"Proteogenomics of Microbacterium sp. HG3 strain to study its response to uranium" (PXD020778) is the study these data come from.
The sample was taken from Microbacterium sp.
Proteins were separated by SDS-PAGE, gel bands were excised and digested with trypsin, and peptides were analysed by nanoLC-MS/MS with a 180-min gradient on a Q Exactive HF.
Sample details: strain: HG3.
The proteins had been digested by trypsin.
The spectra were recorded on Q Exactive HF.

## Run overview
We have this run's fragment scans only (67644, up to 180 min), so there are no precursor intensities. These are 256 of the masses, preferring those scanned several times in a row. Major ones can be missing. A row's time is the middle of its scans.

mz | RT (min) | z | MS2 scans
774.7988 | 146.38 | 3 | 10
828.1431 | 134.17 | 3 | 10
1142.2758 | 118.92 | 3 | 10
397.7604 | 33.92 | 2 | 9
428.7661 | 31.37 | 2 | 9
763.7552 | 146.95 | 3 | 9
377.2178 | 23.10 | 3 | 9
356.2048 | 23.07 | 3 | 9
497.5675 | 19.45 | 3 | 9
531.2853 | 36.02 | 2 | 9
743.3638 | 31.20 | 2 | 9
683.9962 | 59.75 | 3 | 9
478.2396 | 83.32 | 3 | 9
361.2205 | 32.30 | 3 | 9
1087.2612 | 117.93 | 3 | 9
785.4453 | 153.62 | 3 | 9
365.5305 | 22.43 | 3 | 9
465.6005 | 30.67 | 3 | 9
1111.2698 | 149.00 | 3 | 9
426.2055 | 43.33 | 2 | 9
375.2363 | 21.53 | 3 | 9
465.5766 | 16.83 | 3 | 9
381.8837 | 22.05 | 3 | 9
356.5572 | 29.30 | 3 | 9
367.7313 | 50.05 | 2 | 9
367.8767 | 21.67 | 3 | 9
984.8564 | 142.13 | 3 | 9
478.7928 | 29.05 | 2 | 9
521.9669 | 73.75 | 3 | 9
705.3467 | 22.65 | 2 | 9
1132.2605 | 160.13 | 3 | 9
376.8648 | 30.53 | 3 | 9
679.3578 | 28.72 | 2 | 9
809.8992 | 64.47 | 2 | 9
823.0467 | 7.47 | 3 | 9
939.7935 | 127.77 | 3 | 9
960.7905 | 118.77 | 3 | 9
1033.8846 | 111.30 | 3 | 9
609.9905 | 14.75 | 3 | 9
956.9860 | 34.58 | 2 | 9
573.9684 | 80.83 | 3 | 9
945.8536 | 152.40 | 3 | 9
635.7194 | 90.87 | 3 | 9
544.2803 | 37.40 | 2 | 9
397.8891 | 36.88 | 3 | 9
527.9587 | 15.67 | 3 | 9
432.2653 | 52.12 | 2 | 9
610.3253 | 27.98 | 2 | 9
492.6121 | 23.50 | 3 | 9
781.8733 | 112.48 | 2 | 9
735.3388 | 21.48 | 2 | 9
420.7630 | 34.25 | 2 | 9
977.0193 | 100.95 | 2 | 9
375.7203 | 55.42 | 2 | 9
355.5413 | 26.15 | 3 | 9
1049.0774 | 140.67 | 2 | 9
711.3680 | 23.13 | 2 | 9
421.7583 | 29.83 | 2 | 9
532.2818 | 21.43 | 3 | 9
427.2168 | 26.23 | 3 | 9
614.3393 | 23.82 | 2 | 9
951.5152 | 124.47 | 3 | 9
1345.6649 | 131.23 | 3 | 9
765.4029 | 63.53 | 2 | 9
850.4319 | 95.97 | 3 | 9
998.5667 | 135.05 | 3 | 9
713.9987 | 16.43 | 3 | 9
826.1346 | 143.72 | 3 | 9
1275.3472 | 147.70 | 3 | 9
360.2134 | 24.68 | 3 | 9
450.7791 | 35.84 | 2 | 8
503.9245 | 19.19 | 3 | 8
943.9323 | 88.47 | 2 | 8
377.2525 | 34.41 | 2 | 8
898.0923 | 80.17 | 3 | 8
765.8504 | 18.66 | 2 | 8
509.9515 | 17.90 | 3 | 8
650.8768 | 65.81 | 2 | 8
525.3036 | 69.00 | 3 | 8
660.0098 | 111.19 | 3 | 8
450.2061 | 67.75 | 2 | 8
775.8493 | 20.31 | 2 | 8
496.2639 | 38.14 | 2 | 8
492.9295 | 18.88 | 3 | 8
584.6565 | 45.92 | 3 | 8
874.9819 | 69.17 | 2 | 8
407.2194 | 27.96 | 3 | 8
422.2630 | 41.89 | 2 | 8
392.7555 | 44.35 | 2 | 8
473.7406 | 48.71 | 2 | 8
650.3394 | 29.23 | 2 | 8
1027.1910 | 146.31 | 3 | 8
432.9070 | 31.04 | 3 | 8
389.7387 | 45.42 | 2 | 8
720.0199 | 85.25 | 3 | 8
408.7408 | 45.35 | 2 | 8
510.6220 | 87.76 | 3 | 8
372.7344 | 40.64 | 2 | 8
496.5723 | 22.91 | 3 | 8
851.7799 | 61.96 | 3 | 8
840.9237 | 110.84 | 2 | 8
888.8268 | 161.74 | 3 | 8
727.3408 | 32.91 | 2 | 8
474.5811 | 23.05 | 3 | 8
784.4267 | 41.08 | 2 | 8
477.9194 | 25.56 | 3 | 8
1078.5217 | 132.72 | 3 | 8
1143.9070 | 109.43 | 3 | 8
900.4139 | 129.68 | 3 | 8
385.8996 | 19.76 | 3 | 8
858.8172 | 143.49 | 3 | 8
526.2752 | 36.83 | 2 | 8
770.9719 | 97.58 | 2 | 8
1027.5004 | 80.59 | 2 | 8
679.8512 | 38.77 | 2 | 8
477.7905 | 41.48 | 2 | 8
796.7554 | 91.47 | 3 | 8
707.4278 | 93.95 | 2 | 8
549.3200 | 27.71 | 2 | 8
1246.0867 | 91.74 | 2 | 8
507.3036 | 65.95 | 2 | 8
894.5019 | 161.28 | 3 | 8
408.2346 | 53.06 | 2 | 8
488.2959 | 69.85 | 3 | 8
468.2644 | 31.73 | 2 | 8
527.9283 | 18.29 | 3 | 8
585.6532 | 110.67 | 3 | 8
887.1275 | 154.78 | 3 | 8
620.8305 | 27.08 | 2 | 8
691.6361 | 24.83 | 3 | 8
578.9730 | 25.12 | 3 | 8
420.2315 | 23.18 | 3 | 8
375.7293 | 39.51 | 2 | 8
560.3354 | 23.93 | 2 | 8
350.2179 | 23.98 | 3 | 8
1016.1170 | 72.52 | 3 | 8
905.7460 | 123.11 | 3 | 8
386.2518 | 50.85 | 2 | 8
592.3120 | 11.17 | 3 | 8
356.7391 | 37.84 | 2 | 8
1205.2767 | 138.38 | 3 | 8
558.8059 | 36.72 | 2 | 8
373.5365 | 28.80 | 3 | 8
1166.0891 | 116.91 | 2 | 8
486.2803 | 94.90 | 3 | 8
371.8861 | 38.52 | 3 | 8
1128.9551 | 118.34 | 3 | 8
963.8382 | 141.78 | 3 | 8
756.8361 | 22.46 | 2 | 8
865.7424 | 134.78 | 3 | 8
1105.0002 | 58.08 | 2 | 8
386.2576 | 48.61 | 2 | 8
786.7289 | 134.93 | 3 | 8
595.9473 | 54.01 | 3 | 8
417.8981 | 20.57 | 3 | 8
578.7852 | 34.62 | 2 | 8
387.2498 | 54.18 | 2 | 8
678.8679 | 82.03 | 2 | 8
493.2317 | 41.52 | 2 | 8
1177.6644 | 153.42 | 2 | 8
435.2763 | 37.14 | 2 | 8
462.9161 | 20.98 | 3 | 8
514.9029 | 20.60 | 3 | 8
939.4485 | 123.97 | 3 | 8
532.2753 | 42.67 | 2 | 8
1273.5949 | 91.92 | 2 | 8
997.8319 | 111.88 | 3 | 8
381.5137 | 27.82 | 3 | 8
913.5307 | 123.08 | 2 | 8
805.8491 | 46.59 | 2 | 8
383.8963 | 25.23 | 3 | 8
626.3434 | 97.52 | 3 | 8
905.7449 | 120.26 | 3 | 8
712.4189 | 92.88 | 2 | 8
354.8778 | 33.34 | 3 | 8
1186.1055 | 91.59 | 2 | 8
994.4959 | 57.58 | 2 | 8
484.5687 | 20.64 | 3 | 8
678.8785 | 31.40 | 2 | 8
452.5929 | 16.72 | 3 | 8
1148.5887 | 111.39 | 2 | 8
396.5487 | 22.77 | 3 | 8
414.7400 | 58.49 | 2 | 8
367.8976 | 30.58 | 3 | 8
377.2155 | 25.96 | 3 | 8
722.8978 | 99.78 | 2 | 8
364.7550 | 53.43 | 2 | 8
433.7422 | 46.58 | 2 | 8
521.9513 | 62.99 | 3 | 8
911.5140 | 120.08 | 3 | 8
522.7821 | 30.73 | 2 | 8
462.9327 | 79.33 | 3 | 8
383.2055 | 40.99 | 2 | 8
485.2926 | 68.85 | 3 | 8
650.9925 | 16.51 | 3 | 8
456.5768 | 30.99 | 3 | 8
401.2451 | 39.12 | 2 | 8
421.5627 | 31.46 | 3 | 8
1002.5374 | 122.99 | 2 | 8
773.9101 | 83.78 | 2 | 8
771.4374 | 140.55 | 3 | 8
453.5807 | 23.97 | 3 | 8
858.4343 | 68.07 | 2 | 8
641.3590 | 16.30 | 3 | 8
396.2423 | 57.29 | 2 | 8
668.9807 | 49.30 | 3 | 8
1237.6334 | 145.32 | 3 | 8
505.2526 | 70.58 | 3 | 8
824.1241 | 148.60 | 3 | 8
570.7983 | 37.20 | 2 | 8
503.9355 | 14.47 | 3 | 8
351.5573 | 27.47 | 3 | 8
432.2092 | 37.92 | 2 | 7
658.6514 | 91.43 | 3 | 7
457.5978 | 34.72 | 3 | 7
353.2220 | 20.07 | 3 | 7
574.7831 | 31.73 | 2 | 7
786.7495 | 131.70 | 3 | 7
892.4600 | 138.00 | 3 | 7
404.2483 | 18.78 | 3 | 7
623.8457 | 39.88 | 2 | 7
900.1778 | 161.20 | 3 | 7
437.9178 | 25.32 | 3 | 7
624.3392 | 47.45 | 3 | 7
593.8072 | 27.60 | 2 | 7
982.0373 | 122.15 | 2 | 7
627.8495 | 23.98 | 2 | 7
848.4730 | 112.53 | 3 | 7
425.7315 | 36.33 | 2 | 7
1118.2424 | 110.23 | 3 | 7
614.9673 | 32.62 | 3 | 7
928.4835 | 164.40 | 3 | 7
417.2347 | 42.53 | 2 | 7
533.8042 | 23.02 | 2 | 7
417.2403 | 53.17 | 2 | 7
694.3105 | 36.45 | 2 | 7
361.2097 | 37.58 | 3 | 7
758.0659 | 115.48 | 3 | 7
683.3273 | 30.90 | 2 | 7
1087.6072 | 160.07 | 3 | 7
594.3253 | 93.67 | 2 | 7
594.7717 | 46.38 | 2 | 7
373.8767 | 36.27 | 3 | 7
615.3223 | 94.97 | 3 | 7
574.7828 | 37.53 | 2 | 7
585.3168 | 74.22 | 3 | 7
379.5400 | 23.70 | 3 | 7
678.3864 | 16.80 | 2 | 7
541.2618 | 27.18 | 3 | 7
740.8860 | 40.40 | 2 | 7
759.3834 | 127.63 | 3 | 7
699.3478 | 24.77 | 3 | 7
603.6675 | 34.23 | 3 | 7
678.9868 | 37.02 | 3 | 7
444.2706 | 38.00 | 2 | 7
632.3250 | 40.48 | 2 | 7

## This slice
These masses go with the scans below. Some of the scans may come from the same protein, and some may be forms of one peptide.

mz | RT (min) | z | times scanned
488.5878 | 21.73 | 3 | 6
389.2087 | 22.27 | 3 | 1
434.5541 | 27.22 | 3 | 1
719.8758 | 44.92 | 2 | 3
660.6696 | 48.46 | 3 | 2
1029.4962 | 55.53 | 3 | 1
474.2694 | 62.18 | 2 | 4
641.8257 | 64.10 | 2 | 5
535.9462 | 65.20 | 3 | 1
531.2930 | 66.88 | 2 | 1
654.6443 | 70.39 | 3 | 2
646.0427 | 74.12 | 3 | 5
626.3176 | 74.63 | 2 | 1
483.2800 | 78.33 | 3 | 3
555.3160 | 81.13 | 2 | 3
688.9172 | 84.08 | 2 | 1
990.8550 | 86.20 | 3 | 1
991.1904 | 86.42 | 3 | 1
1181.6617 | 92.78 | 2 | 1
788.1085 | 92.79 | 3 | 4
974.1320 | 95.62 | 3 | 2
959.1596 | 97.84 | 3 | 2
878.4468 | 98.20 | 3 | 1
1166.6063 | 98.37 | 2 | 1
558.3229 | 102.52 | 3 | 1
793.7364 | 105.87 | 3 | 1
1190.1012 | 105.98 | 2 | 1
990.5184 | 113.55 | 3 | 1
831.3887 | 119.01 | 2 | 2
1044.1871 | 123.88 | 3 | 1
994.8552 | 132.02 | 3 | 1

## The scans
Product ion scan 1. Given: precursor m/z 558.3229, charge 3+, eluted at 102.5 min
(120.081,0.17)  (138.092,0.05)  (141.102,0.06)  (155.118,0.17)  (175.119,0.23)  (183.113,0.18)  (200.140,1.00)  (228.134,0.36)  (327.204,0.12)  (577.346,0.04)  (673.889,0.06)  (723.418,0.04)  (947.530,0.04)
Best match: NLVGSVREQLAALFR
How sure: 0.90
From: phosphoserine transaminase (F6W70_04055, A0AAD3ZZJ2, Microbacterium maritypicum)
What each peak is: [(120.081, "imm(F)"), (175.119, "y1"), (200.140, "a2"), (228.134, "b2"), (327.204, "b3"), (577.346, "y5"), (673.889, "y12^2"), (723.418, "y13^2"), (947.530, "y8")]

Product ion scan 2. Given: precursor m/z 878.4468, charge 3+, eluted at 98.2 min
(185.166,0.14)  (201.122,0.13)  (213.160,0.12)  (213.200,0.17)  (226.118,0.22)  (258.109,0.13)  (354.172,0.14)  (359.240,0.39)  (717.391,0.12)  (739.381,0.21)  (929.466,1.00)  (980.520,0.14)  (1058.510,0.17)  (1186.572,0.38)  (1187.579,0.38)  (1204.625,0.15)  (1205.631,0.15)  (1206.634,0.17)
Best match: YSIEQPLVLGGAFAGAEPDQTEALR at M+1
How sure: 0.60
What each peak is: [(185.166, "int LV-CO"), (201.122, "int SI"), (213.160, "int LV"), (226.118, "int QP"), (258.109, "int EQ"), (359.240, "y3"), (717.391, "y6"), (929.466, "y8"), (1058.510, "y9"), (1186.572, "y11"), (1187.579, "y11 M+1")]

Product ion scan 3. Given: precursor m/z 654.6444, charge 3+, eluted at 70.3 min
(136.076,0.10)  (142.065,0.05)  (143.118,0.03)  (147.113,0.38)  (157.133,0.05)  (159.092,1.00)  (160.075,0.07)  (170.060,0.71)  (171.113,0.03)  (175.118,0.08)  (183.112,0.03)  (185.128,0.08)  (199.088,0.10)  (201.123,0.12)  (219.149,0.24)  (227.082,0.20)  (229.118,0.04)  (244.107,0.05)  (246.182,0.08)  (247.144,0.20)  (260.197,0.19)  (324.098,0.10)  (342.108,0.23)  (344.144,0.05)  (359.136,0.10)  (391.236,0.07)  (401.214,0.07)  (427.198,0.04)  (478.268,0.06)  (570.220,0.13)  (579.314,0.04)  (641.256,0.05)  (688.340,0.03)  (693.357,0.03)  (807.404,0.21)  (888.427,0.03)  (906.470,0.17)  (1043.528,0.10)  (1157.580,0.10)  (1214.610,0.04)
Best match: WGDLDAFNHVNNTSMLK
How sure: 0.99
From: Thioesterase family protein (PWF71_08680, A0AAJ5VEF5, Microbacterium maritypicum)
What each peak is: [(147.113, "y1"), (159.092, "imm(W)"), (201.123, "int DL-CO"), (229.118, "int DL"), (244.107, "b2"), (260.197, "y2"), (344.144, "int DLD"), (359.136, "b3"), (391.236, "y3"), (478.268, "y4"), (579.314, "y5"), (688.340, "y12^2"), (693.357, "y6"), (807.404, "y7"), (888.427, "y16^2"), (906.470, "y8"), (1043.528, "y9"), (1157.580, "y10")]

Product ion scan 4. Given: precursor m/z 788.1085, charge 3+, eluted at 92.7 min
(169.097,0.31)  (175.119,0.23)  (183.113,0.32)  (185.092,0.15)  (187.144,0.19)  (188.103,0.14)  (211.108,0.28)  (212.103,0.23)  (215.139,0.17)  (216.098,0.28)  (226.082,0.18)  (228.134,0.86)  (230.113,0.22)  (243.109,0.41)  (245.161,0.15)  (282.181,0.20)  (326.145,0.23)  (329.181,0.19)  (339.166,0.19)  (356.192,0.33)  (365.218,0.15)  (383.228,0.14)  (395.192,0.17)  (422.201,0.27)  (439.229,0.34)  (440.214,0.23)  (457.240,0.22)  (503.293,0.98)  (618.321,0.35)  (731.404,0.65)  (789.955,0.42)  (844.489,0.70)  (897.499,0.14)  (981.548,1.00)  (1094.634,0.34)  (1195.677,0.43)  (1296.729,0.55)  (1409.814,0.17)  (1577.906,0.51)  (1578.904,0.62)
Best match: LNQTLNTPALTTLHLLDSQLR
How sure: 0.99
From: phosphoserine transaminase (F6W70_04055, A0AAD3ZZJ2, Microbacterium maritypicum)
What each peak is: [(169.097, "int PA"), (175.119, "y1"), (187.144, "int TL-CO"), (188.103, "int NT-CO"), (211.108, "b2-NH3"), (212.103, "int QT-H2O"), (215.139, "int TL"), (216.098, "int NT"), (228.134, "b2"), (230.113, "int QT"), (243.109, "int NQ"), (282.181, "int PAL"), (329.181, "int TLN"), (339.166, "b3-NH3"), (356.192, "b3"), (383.228, "int TPAL"), (439.229, "b4-H2O"), (440.214, "b4-NH3"), (457.240, "b4"), (503.293, "y4"), (618.321, "y5"), (731.404, "y6"), (844.489, "y7"), (981.548, "y8"), (1094.634, "y9"), (1195.677, "y10"), (1296.729, "y11"), (1409.814, "y12"), (1577.906, "y14"), (1578.904, "y14 M+1")]

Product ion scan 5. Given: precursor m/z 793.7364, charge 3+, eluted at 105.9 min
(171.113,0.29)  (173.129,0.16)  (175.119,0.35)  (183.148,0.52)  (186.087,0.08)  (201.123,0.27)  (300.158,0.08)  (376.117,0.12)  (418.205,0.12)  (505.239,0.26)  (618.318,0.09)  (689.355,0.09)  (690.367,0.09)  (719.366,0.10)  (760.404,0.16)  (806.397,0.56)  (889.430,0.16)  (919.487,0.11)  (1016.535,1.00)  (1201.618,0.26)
Best match: MEDVGLGYLSLGQPLSTLSGGER
How sure: 0.90
What each peak is: [(171.113, "int GL"), (173.129, "int LS-CO"), (175.119, "y1"), (186.087, "int GQ"), (201.123, "int LS"), (376.117, "b3"), (418.205, "y4"), (505.239, "y5"), (618.318, "y6"), (719.366, "y7"), (806.397, "y8"), (919.487, "y9"), (1016.535, "y10"), (1201.618, "y12")]

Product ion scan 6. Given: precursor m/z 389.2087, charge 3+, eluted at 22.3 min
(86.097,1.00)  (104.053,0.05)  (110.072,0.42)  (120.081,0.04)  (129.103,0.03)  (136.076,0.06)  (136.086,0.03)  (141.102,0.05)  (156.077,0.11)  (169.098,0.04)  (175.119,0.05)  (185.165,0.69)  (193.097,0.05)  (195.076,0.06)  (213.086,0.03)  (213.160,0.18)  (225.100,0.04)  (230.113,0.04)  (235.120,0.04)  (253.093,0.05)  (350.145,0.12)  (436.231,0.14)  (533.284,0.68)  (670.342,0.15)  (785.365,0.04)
Best match: VIAPDHPGFGR
How sure: 0.99
What each peak is: [(86.097, "imm(L/I)"), (110.072, "imm(H)"), (120.081, "imm(F)"), (141.102, "int AP-CO"), (169.098, "int AP"), (175.119, "y1"), (185.165, "a2"), (213.086, "int PD"), (213.160, "b2"), (225.100, "int DH-CO"), (235.120, "int HP"), (253.093, "int DH"), (350.145, "int PDH"), (436.231, "y4"), (533.284, "y5"), (670.342, "y6"), (785.365, "y7")]

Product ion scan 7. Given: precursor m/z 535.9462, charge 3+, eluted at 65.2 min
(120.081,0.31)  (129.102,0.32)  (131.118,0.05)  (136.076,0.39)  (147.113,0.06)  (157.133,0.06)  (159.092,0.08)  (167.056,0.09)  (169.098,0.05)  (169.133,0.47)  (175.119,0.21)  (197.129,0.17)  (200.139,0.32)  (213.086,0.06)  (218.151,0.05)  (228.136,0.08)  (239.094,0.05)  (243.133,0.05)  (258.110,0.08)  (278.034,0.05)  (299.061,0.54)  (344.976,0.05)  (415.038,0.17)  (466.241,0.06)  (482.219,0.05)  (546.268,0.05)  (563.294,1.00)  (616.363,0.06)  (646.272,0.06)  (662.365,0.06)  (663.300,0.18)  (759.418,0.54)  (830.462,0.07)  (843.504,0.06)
Best match: QEIEYLAPVPYQR
How sure: 0.99
From: Thioesterase family protein (PWF71_08680, A0AAJ5VEF5, Microbacterium maritypicum)
What each peak is: [(136.076, "imm(Y)"), (169.098, "int AP"), (169.133, "int PV-CO"), (175.119, "y1"), (197.129, "int PV"), (243.133, "int EI"), (258.110, "b2"), (466.241, "y3"), (482.219, "b4-H2O"), (546.268, "y4-NH3"), (563.294, "y4"), (646.272, "b5-NH3"), (662.365, "y5"), (663.300, "b5"), (759.418, "y6"), (830.462, "y7")]

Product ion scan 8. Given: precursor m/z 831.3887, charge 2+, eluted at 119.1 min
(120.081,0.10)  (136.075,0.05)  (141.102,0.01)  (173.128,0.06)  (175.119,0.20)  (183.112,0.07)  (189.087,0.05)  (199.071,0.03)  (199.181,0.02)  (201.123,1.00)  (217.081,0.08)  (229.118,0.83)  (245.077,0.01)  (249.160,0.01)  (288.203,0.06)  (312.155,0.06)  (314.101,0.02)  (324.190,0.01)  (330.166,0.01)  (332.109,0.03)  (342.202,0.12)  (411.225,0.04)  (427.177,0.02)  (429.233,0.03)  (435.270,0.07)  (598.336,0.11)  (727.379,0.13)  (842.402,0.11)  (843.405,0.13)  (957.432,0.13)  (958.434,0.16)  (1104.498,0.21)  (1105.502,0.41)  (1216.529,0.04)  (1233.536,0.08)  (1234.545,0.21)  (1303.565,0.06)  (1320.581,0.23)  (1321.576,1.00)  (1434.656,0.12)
Best match: DLISEFDDEYFLR
How sure: 0.99
What each peak is: [(120.081, "imm(F)"), (136.075, "imm(Y)"), (175.119, "y1"), (189.087, "int SE-CO"), (199.071, "int SE-H2O"), (201.123, "a2"), (217.081, "int SE"), (229.118, "b2"), (245.077, "int DE"), (288.203, "y2"), (312.155, "int ISE-H2O"), (324.190, "b3-H2O"), (330.166, "int ISE"), (342.202, "b3"), (411.225, "b4-H2O"), (429.233, "b4"), (435.270, "y3"), (598.336, "y4"), (727.379, "y5"), (842.402, "y6"), (957.432, "y7"), (1104.498, "y8"), (1216.529, "y9-NH3"), (1233.536, "y9"), (1303.565, "y10-NH3"), (1320.581, "y10")]

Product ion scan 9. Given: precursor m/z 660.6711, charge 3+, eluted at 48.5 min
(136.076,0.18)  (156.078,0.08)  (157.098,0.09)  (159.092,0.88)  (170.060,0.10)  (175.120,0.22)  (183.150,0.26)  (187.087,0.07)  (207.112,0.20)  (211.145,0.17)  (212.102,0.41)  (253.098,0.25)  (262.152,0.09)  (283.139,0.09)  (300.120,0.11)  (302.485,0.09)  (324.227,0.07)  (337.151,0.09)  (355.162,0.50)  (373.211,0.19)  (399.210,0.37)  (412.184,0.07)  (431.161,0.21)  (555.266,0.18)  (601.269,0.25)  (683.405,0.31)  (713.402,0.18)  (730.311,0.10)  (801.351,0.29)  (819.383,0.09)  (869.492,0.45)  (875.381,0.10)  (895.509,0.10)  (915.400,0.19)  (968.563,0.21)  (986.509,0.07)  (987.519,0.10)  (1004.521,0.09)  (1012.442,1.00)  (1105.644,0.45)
Best match: GVGKDLLWVPNAESDSRH
How sure: 0.99
From: ATP-binding cassette domain-containing protein (NMQ05_07975, A0ACD4BA43, Microbacterium maritypicum)
What each peak is: [(156.078, "y1"), (157.098, "b2"), (159.092, "imm(W)"), (212.102, "int PN"), (283.139, "int PNA"), (399.210, "y3"), (412.184, "int PNAE"), (601.269, "y5"), (683.405, "b7"), (730.311, "y6"), (801.351, "y7"), (869.492, "b8"), (915.400, "y8"), (968.563, "b9"), (1012.442, "y9")]

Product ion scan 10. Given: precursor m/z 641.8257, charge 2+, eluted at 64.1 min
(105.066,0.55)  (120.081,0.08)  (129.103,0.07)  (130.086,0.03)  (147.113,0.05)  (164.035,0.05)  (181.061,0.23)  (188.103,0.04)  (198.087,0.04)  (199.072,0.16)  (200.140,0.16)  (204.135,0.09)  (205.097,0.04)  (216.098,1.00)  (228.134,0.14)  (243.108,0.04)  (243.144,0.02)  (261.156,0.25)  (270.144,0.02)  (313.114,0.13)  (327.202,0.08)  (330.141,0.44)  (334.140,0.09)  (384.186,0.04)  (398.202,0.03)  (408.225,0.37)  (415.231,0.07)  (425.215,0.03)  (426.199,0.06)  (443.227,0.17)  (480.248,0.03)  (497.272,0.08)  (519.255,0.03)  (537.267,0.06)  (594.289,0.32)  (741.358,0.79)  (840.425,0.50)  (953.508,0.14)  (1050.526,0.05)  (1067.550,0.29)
Best match: SQNLVFGEFGGK
How sure: 0.99
From: phosphoserine transaminase (F6W70_04055, A0AAD3ZZJ2, Microbacterium maritypicum)
What each peak is: [(120.081, "imm(F)"), (129.103, "y1-H2O"), (130.086, "y1-NH3"), (147.113, "y1"), (188.103, "a2"), (198.087, "b2-H2O"), (199.072, "b2-NH3"), (200.140, "int NL-CO"), (204.135, "y2"), (205.097, "int FG"), (216.098, "b2"), (228.134, "int NL"), (243.108, "int QN"), (243.144, "y3-H2O"), (261.156, "y3"), (313.114, "b3-NH3"), (327.202, "int NLV"), (330.141, "b3"), (334.140, "int FGE"), (408.225, "y4"), (415.231, "a4"), (425.215, "b4-H2O"), (426.199, "b4-NH3"), (443.227, "b4"), (519.255, "y5-H2O"), (537.267, "y5"), (594.289, "y6"), (741.358, "y7"), (840.425, "y8"), (953.508, "y9"), (1050.526, "y10-NH3"), (1067.550, "y10")]

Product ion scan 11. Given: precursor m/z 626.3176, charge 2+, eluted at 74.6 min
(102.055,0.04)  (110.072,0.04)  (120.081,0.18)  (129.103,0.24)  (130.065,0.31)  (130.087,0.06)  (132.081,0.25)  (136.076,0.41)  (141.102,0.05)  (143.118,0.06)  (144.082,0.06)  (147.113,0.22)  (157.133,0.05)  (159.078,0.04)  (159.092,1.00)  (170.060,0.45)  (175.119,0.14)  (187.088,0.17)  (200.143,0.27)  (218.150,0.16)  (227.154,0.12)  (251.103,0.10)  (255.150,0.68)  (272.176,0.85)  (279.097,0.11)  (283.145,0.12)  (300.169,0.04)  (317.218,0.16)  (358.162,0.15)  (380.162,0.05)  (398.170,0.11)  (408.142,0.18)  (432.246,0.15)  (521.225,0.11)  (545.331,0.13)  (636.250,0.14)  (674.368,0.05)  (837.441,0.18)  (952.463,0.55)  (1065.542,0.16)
Best match: WLDYELDVAK
How sure: 0.99
From: Uncharacterized protein (NMQ05_00950, A0ACD4B6P2, Microbacterium maritypicum)
What each peak is: [(102.055, "imm(E)"), (129.103, "y1-H2O"), (130.087, "y1-NH3"), (136.076, "imm(Y)"), (147.113, "y1"), (159.092, "imm(W)"), (218.150, "y2"), (251.103, "int DY-CO"), (272.176, "a2"), (279.097, "int DY"), (300.169, "b2"), (317.218, "y3"), (358.162, "int ELD"), (408.142, "int DYE"), (432.246, "y4"), (521.225, "int LDYE"), (545.331, "y5"), (674.368, "y6"), (837.441, "y7"), (952.463, "y8"), (1065.542, "y9")]

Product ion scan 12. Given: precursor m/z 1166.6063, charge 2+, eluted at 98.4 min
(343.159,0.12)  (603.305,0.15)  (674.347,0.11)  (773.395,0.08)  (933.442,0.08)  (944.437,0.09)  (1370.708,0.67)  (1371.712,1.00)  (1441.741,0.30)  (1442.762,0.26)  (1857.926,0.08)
Best match: AVDGVTFSLAPGGLIC(cam)VAGPTGSGK at M+1
How sure: 0.90
From: ATP-binding cassette domain-containing protein (NMQ05_07975, A0ACD4BA43, Microbacterium maritypicum)
What each peak is: [(343.159, "b4"), (603.305, "y7"), (674.347, "y8"), (933.442, "y10"), (1370.708, "y15"), (1371.712, "y15 M+1"), (1441.741, "y16")]

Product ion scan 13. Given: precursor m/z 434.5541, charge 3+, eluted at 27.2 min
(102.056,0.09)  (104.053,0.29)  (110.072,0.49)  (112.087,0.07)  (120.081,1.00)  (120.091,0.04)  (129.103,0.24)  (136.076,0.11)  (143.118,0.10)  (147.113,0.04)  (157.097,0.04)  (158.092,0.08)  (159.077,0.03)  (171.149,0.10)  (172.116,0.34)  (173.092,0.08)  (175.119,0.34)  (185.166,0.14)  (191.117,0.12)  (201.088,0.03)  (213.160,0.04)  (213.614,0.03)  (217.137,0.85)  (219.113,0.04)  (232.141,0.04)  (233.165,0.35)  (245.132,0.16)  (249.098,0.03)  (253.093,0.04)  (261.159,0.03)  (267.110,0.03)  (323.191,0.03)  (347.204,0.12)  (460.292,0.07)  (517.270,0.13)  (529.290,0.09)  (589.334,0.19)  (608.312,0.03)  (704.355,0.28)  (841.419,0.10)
Best match: LFAEHDEITAR
How sure: 0.99
From: Uncharacterized protein (NMQ05_00950, A0ACD4B6P2, Microbacterium maritypicum)
What each peak is: [(102.056, "imm(E)"), (110.072, "imm(H)"), (112.087, "imm(R-NH3)"), (120.081, "imm(F)"), (158.092, "y1-NH3"), (173.092, "int TA"), (175.119, "y1"), (191.117, "int FA-CO"), (201.088, "int AE"), (219.113, "int FA"), (233.165, "a2"), (249.098, "int EH-H2O"), (253.093, "int HD"), (261.159, "b2"), (267.110, "int EH"), (347.204, "y3"), (460.292, "y4"), (589.334, "y5"), (704.355, "y6"), (841.419, "y7")]

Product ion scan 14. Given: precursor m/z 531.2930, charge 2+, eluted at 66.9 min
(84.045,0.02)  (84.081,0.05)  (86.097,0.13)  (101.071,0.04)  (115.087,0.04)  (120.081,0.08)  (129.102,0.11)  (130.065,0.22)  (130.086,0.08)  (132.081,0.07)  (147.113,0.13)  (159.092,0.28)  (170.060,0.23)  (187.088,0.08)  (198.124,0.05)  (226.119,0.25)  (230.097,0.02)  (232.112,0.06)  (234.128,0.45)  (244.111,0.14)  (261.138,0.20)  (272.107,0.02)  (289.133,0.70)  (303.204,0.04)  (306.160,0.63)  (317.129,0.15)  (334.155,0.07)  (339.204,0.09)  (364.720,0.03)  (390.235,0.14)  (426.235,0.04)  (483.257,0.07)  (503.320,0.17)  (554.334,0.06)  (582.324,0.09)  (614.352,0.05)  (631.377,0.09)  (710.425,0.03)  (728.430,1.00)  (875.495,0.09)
Best match: WFPQLSGVK
How sure: 0.99
From: Acyl-CoA/acyl-ACP dehydrogenase (PWF71_12185, A0AAJ5SKD5, Microbacterium maritypicum)
What each peak is: [(84.045, "imm(Q-NH3)"), (84.081, "imm(K-NH3)"), (86.097, "imm(L/I)"), (101.071, "imm(Q)"), (120.081, "imm(F)"), (129.102, "y1-H2O"), (130.086, "y1-NH3"), (147.113, "y1"), (159.092, "imm(W)"), (198.124, "int PQ-CO"), (226.119, "int PQ"), (303.204, "y3"), (306.160, "a2"), (334.155, "b2"), (339.204, "int PQL"), (364.720, "y7^2"), (390.235, "y4"), (426.235, "int PQLS"), (483.257, "int PQLSG"), (503.320, "y5"), (582.324, "int PQLSGV"), (614.352, "y6-NH3"), (631.377, "y6"), (710.425, "y7-H2O"), (728.430, "y7"), (875.495, "y8")]

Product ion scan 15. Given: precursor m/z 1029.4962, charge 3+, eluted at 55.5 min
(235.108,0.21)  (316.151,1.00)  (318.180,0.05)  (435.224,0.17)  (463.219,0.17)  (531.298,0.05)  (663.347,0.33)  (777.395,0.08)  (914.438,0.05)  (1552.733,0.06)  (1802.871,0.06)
Best match: SIDFYTDQQSVHITLAEHSHNPTFGKN
How sure: 0.90
What each peak is: [(316.151, "b3"), (318.180, "y3"), (435.224, "a4"), (463.219, "b4"), (663.347, "y6"), (777.395, "y7"), (914.438, "y8"), (1552.733, "y14"), (1802.871, "y16")]

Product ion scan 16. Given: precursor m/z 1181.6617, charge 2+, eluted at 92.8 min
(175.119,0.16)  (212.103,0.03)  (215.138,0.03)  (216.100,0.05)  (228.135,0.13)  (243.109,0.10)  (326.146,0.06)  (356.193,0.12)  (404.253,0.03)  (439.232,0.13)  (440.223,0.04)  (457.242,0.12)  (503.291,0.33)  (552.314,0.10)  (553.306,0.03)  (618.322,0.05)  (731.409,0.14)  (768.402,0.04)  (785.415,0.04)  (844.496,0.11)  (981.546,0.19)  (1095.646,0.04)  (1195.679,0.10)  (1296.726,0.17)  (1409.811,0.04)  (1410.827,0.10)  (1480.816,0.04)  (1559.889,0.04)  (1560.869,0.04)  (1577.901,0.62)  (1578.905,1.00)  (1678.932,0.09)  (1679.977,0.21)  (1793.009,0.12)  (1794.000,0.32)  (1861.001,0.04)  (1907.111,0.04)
Same neutral mass as scan 4, in a different charge state and at about the same time. Shared peaks include that scan's y5, y6, y7, y8, y10, y11, y12 and y14.
Best match: LNQTLNTPALTTLHLLDSQLR
How sure: 0.99
From: phosphoserine transaminase (F6W70_04055, A0AAD3ZZJ2, Microbacterium maritypicum)
What each peak is: [(175.119, "y1"), (215.138, "int TL"), (228.135, "b2"), (243.109, "int NQ"), (356.193, "b3"), (439.232, "b4-H2O"), (457.242, "b4"), (503.291, "y4"), (552.314, "b5-H2O"), (553.306, "b5-NH3"), (618.322, "y5"), (731.409, "y6"), (785.415, "b7"), (844.496, "y7"), (981.546, "y8"), (1195.679, "y10"), (1296.726, "y11"), (1409.811, "y12"), (1559.889, "y14-H2O"), (1560.869, "y14-NH3"), (1577.901, "y14"), (1578.905, "y14 M+1"), (1678.932, "y15"), (1793.009, "y16")]

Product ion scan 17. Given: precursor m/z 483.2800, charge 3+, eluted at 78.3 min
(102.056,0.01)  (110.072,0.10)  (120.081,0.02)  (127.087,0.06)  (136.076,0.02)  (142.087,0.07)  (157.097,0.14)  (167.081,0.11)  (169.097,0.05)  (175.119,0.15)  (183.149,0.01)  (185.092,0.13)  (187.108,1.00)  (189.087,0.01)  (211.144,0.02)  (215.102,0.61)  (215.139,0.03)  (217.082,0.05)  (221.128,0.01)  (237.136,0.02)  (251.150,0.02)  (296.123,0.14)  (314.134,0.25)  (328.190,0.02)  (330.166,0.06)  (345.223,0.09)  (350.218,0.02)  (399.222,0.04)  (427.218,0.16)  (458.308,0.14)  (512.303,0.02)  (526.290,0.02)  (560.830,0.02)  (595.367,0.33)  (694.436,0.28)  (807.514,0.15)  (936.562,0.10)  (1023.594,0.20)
Best match: DVIPSEIVHLAVR
How sure: 0.99
What each peak is: [(102.056, "imm(E)"), (110.072, "imm(H)"), (157.097, "int PS-CO"), (167.081, "int PS-H2O"), (175.119, "y1"), (183.149, "int IP-CO"), (185.092, "int PS"), (187.108, "a2"), (189.087, "int SE-CO"), (211.144, "int IP"), (215.102, "b2"), (217.082, "int SE"), (237.136, "int VH"), (251.150, "int HL"), (296.123, "int PSE-H2O"), (314.134, "int PSE"), (328.190, "b3"), (330.166, "int SEI"), (345.223, "y3"), (350.218, "int IVH"), (427.218, "int IPSE"), (458.308, "y4"), (512.303, "y9^2"), (526.290, "int PSEIV"), (560.830, "y10^2"), (595.367, "y5"), (694.436, "y6"), (807.514, "y7"), (936.562, "y8"), (1023.594, "y9")]

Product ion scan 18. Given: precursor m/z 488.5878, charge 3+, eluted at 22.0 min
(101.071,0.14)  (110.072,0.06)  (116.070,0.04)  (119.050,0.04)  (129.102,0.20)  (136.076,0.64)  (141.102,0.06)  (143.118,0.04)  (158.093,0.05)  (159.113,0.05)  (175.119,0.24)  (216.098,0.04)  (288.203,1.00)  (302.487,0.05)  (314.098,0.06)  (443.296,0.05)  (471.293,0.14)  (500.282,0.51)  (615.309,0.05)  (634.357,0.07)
Best match: KTGLAYSQDPDIR
How sure: 0.99
From: Acyl-CoA/acyl-ACP dehydrogenase (PWF71_12185, A0AAJ5SKD5, Microbacterium maritypicum)
What each peak is: [(101.071, "imm(Q)"), (136.076, "imm(Y)"), (158.093, "y1-NH3"), (175.119, "y1"), (216.098, "int SQ"), (288.203, "y2"), (443.296, "a5"), (471.293, "b5"), (500.282, "y4"), (615.309, "y5"), (634.357, "b6")]

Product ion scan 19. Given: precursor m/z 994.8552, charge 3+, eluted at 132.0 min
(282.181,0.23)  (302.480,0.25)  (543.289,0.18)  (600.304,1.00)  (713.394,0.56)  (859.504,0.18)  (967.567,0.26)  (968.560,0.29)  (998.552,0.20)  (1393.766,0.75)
Best match: DYSSEVAIGPVDLEIPAGGITALIGPNGAGK at M+1
How sure: 0.60
From: ATP-binding cassette domain-containing protein (NMQ05_03535, A0ACD4B8B4, Microbacterium maritypicum), if the peptide is right
What each peak is: [(282.181, "int IPA"), (600.304, "y7"), (713.394, "y8"), (998.552, "y11"), (1393.766, "y16")]

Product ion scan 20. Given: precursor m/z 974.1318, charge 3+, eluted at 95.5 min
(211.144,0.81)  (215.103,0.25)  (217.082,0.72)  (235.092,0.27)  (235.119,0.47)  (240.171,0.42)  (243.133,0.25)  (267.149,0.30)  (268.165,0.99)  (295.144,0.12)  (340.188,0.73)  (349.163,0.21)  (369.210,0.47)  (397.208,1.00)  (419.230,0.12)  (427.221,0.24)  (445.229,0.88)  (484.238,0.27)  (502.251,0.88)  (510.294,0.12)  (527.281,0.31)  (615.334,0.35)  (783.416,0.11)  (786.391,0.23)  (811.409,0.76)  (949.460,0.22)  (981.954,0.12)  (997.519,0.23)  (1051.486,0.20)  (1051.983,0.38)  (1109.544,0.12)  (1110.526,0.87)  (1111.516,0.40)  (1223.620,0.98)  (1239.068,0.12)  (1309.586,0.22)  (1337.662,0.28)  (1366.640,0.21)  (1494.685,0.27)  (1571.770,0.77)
Best match: DVLAGAFHPSDPESAHSTAASAWLGPLES
How sure: 0.90
From: Acyl-CoA/acyl-ACP dehydrogenase (PWF71_12185, A0AAJ5SKD5, Microbacterium maritypicum)
What each peak is: [(211.144, "int PL"), (215.103, "b2"), (217.082, "y2-H2O"), (235.092, "y2"), (235.119, "int HP"), (243.133, "int LE"), (268.165, "int LGP"), (340.188, "int PLE"), (397.208, "int GPLE"), (427.221, "y4-H2O"), (445.229, "y4"), (484.238, "y5-H2O"), (502.251, "y5"), (527.281, "b6"), (615.334, "y6"), (783.416, "a8"), (811.409, "b8"), (1051.486, "b22-H2O^2"), (1051.983, "b22-H2O^2 M+1"), (1110.526, "b11"), (1494.685, "b15")]

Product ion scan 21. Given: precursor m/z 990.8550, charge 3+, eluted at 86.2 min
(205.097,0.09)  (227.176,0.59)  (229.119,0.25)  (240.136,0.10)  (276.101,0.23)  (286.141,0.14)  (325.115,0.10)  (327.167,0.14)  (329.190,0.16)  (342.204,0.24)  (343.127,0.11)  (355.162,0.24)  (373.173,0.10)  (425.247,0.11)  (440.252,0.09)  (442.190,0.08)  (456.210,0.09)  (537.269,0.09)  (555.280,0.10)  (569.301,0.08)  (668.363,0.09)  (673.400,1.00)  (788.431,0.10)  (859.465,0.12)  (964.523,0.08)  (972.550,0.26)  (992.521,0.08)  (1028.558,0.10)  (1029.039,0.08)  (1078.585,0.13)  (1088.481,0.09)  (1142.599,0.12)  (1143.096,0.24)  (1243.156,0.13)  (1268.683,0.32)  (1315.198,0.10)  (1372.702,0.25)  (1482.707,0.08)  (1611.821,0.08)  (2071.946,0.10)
Best match: ILDGSTVEVQ(deam)NTDAEGRLVLADGLVAASR
How sure: 0.80
Runners-up: ILDGSTVEVQN(deam)TDAEGRLVLADGLVAASR [0.05]
Too few site-determining ions to place the modification firmly.
What each peak is, assuming the first: [(227.176, "b2"), (229.119, "int LD"), (286.141, "int LDG"), (342.204, "b3"), (373.173, "int LDGS"), (569.301, "b6-H2O"), (668.363, "b7-H2O"), (673.400, "y7"), (788.431, "y8"), (859.465, "y9"), (964.523, "y19^2"), (972.550, "y10"), (1029.039, "y20^2"), (1078.585, "y21^2"), (1143.096, "y22^2"), (1243.156, "y24^2"), (1315.198, "y26^2"), (1372.702, "y27^2")]

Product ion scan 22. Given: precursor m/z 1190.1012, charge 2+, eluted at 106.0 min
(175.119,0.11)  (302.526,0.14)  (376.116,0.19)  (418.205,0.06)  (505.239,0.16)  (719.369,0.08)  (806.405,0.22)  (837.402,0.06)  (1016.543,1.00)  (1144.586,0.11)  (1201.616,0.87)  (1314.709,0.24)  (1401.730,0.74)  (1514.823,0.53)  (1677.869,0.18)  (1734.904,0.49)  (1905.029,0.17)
The same neutral mass as scan 5, in a different charge state and at about the same time. Recurring here: that scan's b3, y1, y4, y5, y7, y8, y10 and y12.
Best match: MEDVGLGYLSLGQPLSTLSGGER
How sure: 0.99
What each peak is: [(175.119, "y1"), (376.116, "b3"), (418.205, "y4"), (505.239, "y5"), (719.369, "y7"), (806.405, "y8"), (1016.543, "y10"), (1144.586, "y11"), (1201.616, "y12"), (1314.709, "y13"), (1401.730, "y14"), (1514.823, "y15"), (1677.869, "y16"), (1734.904, "y17"), (1905.029, "y19")]

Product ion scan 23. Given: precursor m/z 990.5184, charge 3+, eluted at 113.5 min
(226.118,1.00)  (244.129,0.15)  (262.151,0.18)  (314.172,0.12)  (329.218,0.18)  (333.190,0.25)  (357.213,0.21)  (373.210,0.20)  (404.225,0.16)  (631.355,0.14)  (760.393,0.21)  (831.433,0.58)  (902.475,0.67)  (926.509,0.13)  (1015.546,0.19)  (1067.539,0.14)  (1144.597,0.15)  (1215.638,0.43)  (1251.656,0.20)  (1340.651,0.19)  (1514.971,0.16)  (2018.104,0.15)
Best match: IIESGTHSELLALGGLYAELAAEQVAASR
How sure: 0.90
What each peak is: [(262.151, "y2"), (314.172, "int AEL"), (333.190, "y3"), (404.225, "y4"), (631.355, "y6"), (760.393, "y7"), (831.433, "y8"), (902.475, "y9"), (1015.546, "y10"), (1067.539, "b10"), (1144.597, "y11"), (1215.638, "y12"), (1251.656, "b12")]

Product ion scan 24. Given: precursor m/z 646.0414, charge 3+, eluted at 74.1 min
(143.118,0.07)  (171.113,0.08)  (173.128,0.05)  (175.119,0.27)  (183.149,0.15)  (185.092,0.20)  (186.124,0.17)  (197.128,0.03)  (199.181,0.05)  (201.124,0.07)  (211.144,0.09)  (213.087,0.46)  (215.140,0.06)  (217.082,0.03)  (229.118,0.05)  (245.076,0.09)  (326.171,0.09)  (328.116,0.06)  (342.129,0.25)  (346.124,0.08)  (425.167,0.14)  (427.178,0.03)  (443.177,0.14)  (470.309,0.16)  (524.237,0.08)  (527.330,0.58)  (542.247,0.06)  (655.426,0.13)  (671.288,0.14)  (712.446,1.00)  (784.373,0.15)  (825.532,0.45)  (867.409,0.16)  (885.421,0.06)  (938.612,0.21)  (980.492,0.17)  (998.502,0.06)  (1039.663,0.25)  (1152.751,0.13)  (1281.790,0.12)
Best match: IPDETVELTLIGKGPVVR
How sure: 0.99
What each peak is: [(143.118, "int IG-CO"), (171.113, "int IG"), (173.128, "int TV-CO"), (175.119, "y1"), (183.149, "a2"), (185.092, "int PD-CO"), (186.124, "int GK"), (197.128, "int PV"), (201.124, "int TV"), (211.144, "b2"), (213.087, "int PD"), (215.140, "int LT"), (217.082, "int DE-CO"), (229.118, "int VE"), (245.076, "int DE"), (326.171, "b3"), (328.116, "int DET-H2O"), (342.129, "int PDE"), (346.124, "int DET"), (443.177, "int PDET"), (470.309, "y4"), (527.330, "y5"), (542.247, "int PDETV"), (655.426, "y6"), (671.288, "int PDETVE"), (712.446, "y7"), (784.373, "b7"), (825.532, "y8"), (938.612, "y9"), (980.492, "b9-H2O"), (998.502, "b9"), (1039.663, "y10"), (1152.751, "y11"), (1281.790, "y12")]

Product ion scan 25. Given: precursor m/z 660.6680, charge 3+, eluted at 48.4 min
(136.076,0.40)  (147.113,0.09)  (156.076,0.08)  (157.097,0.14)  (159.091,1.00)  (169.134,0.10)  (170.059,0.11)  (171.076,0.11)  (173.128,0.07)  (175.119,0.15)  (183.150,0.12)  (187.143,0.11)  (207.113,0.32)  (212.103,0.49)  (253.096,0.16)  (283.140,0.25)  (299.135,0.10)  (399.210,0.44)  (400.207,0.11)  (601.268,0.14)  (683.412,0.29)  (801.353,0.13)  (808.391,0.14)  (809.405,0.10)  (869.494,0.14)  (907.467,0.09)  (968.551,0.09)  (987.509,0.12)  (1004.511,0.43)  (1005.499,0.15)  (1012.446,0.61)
Same precursor as scan 9 and at about the same time. The peaks in common include that scan's b7, b8, b9, y1, y3, y5, y7 and y9.
Best match: GVGKDLLWVPNAESDSRH
How sure: 0.90
From: ATP-binding cassette domain-containing protein (NMQ05_07975, A0ACD4BA43, Microbacterium maritypicum)
What each peak is: [(156.076, "y1"), (157.097, "b2"), (159.091, "imm(W)"), (212.103, "int PN"), (283.140, "int PNA"), (399.210, "y3"), (601.268, "y5"), (683.412, "b7"), (801.353, "y7"), (869.494, "b8"), (968.551, "b9"), (1012.446, "y9")]

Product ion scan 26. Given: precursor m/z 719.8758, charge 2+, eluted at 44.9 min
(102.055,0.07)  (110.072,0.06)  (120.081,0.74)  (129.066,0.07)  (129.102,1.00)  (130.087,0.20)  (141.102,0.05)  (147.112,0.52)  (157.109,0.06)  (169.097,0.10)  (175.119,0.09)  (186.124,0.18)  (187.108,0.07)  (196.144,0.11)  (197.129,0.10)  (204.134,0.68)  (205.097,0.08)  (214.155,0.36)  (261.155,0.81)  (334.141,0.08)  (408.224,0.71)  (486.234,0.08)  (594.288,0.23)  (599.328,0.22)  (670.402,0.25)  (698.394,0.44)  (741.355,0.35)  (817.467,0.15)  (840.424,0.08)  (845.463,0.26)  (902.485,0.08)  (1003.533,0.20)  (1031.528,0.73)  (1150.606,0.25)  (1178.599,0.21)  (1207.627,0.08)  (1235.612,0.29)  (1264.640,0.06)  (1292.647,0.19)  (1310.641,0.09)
Relative to scan 10, this peptide measures about 156.10 Da heavier. Shared peaks include scan 10's y1, y2, y3, y4, y6, y7 and y8. Shifted by that mass: that scan's b4 to 599.328 (b5 here).
Best match: RSQNLVFGEFGGK
How sure: 0.99
From: phosphoserine transaminase (F6W70_04055, A0AAD3ZZJ2, Microbacterium maritypicum)
What each peak is: [(102.055, "imm(E)"), (120.081, "imm(F)"), (129.102, "y1-H2O"), (130.087, "y1-NH3"), (147.112, "y1"), (186.124, "y2-H2O"), (187.108, "y2-NH3"), (204.134, "y2"), (205.097, "int FG"), (261.155, "y3"), (334.141, "int FGE"), (408.224, "y4"), (594.288, "y6"), (599.328, "b5"), (670.402, "a6"), (698.394, "b6"), (741.355, "y7"), (817.467, "a7"), (840.424, "y8"), (845.463, "b7"), (902.485, "b8"), (1003.533, "a9"), (1031.528, "b9"), (1150.606, "a10"), (1178.599, "b10"), (1207.627, "a11"), (1235.612, "b11"), (1264.640, "y12-H2O"), (1292.647, "b12")]

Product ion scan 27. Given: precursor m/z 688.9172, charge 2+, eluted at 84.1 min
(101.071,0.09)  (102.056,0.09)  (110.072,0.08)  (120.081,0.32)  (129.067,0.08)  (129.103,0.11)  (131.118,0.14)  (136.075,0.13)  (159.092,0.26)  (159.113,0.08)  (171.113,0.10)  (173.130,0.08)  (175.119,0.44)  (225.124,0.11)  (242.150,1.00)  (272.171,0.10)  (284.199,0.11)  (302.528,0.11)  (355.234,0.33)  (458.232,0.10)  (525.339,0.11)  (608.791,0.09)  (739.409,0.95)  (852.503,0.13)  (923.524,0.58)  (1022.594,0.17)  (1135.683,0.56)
Best match: IQLVALPLAPADR
How sure: 0.99
What each peak is: [(101.071, "imm(Q)"), (171.113, "int VA"), (175.119, "y1"), (225.124, "b2-NH3"), (242.150, "b2"), (284.199, "int LVA"), (355.234, "b3"), (458.232, "y4"), (525.339, "b5"), (739.409, "y7"), (923.524, "y9"), (1022.594, "y10"), (1135.683, "y11")]

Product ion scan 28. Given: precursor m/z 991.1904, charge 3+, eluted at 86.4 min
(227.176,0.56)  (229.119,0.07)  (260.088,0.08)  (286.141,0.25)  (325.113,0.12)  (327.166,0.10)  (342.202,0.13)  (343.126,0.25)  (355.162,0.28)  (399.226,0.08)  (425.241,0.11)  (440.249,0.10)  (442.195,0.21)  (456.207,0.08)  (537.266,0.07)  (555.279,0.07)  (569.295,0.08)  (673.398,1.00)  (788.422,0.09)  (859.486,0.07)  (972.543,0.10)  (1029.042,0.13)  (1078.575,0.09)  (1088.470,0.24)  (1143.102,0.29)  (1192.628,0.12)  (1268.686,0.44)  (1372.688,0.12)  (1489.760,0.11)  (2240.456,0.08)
Best match: ILDGSTVEVQN(deam)TDAEGRLVLADGLVAASR at M+1
How sure: 0.65
Runners-up: ILDGSTVEVQ(deam)NTDAEGRLVLADGLVAASR at M+1 [0.25]
What each peak is, assuming the first: [(227.176, "b2"), (229.119, "int LD"), (260.088, "int DGS"), (286.141, "int LDG"), (342.202, "b3"), (399.226, "b4"), (569.295, "b6-H2O"), (673.398, "y7"), (788.422, "y8"), (972.543, "y10"), (1029.042, "y20^2"), (1078.575, "y21^2"), (1143.102, "y22^2"), (1192.628, "y23^2"), (1372.688, "y27^2")]

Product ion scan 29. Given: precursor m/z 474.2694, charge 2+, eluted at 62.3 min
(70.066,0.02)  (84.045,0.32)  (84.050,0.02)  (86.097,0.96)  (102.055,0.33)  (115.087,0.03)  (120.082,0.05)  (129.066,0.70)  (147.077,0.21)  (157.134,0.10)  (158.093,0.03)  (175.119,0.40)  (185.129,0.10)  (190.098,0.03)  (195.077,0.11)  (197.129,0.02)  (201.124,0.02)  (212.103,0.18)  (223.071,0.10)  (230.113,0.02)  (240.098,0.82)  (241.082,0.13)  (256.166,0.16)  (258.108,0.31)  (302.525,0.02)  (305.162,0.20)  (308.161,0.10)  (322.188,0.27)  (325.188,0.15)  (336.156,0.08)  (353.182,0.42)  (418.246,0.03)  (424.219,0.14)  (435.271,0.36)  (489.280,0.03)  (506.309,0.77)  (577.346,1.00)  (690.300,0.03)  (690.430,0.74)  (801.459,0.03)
Best match: EQLAALFR
How sure: 0.99
From: phosphoserine transaminase (F6W70_04055, A0AAD3ZZJ2, Microbacterium maritypicum)
What each peak is: [(84.045, "imm(E-H2O)"), (86.097, "imm(L/I)"), (102.055, "a1"), (120.082, "imm(F)"), (157.134, "int LA-CO"), (158.093, "y1-NH3"), (175.119, "y1"), (185.129, "int LA"), (230.113, "a2"), (240.098, "b2-H2O"), (241.082, "b2-NH3"), (256.166, "int LAA"), (258.108, "b2"), (305.162, "y2-NH3"), (322.188, "y2"), (353.182, "b3-H2O"), (418.246, "y3-NH3"), (424.219, "b4-H2O"), (435.271, "y3"), (489.280, "y4-NH3"), (506.309, "y4"), (577.346, "y5"), (690.430, "y6"), (801.459, "y7-NH3")]

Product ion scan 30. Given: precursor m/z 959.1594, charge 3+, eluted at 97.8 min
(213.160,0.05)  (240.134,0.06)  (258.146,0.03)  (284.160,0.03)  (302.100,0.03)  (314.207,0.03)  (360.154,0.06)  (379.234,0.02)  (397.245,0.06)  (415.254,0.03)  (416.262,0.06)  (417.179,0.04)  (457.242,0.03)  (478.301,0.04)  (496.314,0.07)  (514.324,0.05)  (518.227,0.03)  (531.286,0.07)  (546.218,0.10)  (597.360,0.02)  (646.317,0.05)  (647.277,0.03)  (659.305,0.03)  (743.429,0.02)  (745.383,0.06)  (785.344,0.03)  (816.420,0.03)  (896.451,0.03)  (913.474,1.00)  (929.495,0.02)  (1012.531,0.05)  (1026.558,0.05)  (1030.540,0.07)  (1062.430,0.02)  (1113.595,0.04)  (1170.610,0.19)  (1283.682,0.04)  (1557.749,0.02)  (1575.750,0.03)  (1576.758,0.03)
Best match: LVTTVTQGETPFDAEIGSLPAVDDLQR at M+3
How sure: 0.99
What each peak is: [(213.160, "b2"), (240.134, "int IGS-H2O"), (258.146, "int IGS"), (314.207, "b3"), (360.154, "int PFD"), (397.245, "b4-H2O"), (415.254, "b4"), (416.262, "y3"), (457.242, "y8^2"), (496.314, "b5-H2O"), (514.324, "b5"), (531.286, "y4"), (597.360, "b6-H2O"), (646.317, "y5"), (743.429, "b7"), (745.383, "y6"), (816.420, "y7"), (896.451, "y8-NH3"), (913.474, "y8"), (929.495, "b9"), (1012.531, "b10-H2O"), (1026.558, "y9"), (1030.540, "b10"), (1113.595, "y10"), (1170.610, "y11")]

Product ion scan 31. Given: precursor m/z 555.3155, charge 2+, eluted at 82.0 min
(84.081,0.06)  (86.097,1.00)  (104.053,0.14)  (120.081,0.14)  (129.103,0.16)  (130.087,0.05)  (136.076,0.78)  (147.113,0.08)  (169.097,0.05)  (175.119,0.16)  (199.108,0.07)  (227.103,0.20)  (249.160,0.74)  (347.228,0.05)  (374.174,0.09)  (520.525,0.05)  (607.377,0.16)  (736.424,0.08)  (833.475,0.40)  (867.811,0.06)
Best match: YIPEFLSLK
How sure: 0.99
From: phosphoserine transaminase (F6W70_04055, A0AAD3ZZJ2, Microbacterium maritypicum)
What each peak is: [(84.081, "imm(K-NH3)"), (86.097, "imm(L/I)"), (120.081, "imm(F)"), (129.103, "y1-H2O"), (130.087, "y1-NH3"), (136.076, "imm(Y)"), (147.113, "y1"), (199.108, "int PE-CO"), (227.103, "int PE"), (249.160, "a2"), (347.228, "y3"), (607.377, "y5"), (736.424, "y6"), (833.475, "y7")]

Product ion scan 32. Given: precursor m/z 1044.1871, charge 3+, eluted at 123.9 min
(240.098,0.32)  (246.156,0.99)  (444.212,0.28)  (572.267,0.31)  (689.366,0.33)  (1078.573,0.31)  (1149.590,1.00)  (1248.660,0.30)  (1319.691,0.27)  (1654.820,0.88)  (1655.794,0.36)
Best match: VSEQQVTEYLQAVGDYAVAFEIAEKDAR at M+1
How sure: 0.90
From: Uncharacterized protein (NMQ05_00950, A0ACD4B6P2, Microbacterium maritypicum)
What each peak is: [(246.156, "y2"), (444.212, "b4"), (572.267, "b5"), (689.366, "y6"), (1078.573, "y9"), (1149.590, "y10"), (1248.660, "y11"), (1319.691, "y12"), (1654.820, "y15")]

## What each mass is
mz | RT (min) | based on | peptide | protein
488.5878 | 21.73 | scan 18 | KTGLAYSQDPDIR | Acyl-CoA/acyl-ACP dehydrogenase (A0AAJ5SKD5)
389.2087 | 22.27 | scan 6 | VIAPDHPGFGR | -
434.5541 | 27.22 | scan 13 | LFAEHDEITAR | Uncharacterized protein (A0ACD4B6P2)
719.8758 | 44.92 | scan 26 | RSQNLVFGEFGGK | phosphoserine transaminase (A0AAD3ZZJ2)
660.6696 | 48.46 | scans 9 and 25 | GVGKDLLWVPNAESDSRH | ATP-binding cassette domain-containing protein (A0ACD4BA43)
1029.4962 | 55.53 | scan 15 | SIDFYTDQQSVHITLAEHSHNPTFGKN | -
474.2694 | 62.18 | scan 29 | EQLAALFR | phosphoserine transaminase (A0AAD3ZZJ2)
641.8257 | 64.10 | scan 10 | SQNLVFGEFGGK | phosphoserine transaminase (A0AAD3ZZJ2)
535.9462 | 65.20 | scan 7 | QEIEYLAPVPYQR | Thioesterase family protein (A0AAJ5VEF5)
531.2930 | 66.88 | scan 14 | WFPQLSGVK | Acyl-CoA/acyl-ACP dehydrogenase (A0AAJ5SKD5)
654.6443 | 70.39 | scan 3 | WGDLDAFNHVNNTSMLK | Thioesterase family protein (A0AAJ5VEF5)
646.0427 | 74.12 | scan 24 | IPDETVELTLIGKGPVVR | -
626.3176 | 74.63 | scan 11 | WLDYELDVAK | Uncharacterized protein (A0ACD4B6P2)
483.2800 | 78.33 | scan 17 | DVIPSEIVHLAVR | -
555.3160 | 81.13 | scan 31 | YIPEFLSLK | phosphoserine transaminase (A0AAD3ZZJ2)
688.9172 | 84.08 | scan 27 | IQLVALPLAPADR | -
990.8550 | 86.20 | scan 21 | ILDGSTVEVQ(deam)NTDAEGRLVLADGLVAASR (site uncertain) | -
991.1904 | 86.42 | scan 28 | ILDGSTVEVQN(deam)TDAEGRLVLADGLVAASR at M+1 (uncertain) | -
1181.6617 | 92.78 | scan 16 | LNQTLNTPALTTLHLLDSQLR | phosphoserine transaminase (A0AAD3ZZJ2)
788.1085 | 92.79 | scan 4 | LNQTLNTPALTTLHLLDSQLR | phosphoserine transaminase (A0AAD3ZZJ2)
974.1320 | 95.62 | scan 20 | DVLAGAFHPSDPESAHSTAASAWLGPLES | Acyl-CoA/acyl-ACP dehydrogenase (A0AAJ5SKD5)
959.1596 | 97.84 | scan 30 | LVTTVTQGETPFDAEIGSLPAVDDLQR at M+3 | -
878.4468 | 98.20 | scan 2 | YSIEQPLVLGGAFAGAEPDQTEALR at M+1 (uncertain) | -
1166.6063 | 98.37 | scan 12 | AVDGVTFSLAPGGLIC(cam)VAGPTGSGK at M+1 | ATP-binding cassette domain-containing protein (A0ACD4BA43)
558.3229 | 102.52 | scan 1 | NLVGSVREQLAALFR | phosphoserine transaminase (A0AAD3ZZJ2)
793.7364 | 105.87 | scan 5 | MEDVGLGYLSLGQPLSTLSGGER | -
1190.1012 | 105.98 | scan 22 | MEDVGLGYLSLGQPLSTLSGGER | -
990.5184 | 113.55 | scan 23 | IIESGTHSELLALGGLYAELAAEQVAASR | -
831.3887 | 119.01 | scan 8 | DLISEFDDEYFLR | -
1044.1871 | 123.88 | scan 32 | VSEQQVTEYLQAVGDYAVAFEIAEKDAR at M+1 | Uncharacterized protein (A0ACD4B6P2)
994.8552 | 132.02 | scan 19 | DYSSEVAIGPVDLEIPAGGITALIGPNGAGK at M+1 (uncertain) | ATP-binding cassette domain-containing protein (A0ACD4B8B4), if the peptide is right

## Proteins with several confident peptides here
- Scans 1, 4, 10, 16, 26, 29 and 31: 6 peptides of phosphoserine transaminase (F6W70_04055, A0AAD3ZZJ2, Microbacterium maritypicum). These scans cover residues 50-64, 93-105, 222-230 and 238-258 of its 370 residues.
- Scans 3 and 7: 2 peptides of Thioesterase family protein (PWF71_08680, A0AAJ5VEF5, Microbacterium maritypicum). These scans cover residues 17-33 and 73-85 of its 161 residues.
- Scans 9, 12 and 25: 2 peptides of ATP-binding cassette domain-containing protein (NMQ05_07975, A0ACD4BA43, Microbacterium maritypicum). These scans cover residues 29-53 and 240-257 of its 257 residues.
- Scans 11, 13 and 32: 3 peptides of Uncharacterized protein (NMQ05_00950, A0ACD4B6P2, Microbacterium maritypicum). These scans cover residues 91-111 and 148-175 of its 281 residues.
- Scans 14, 18 and 20: 3 peptides of Acyl-CoA/acyl-ACP dehydrogenase (PWF71_12185, A0AAJ5SKD5, Microbacterium maritypicum). These scans cover residues 269-281, 315-323 and 358-386 of its 386 residues.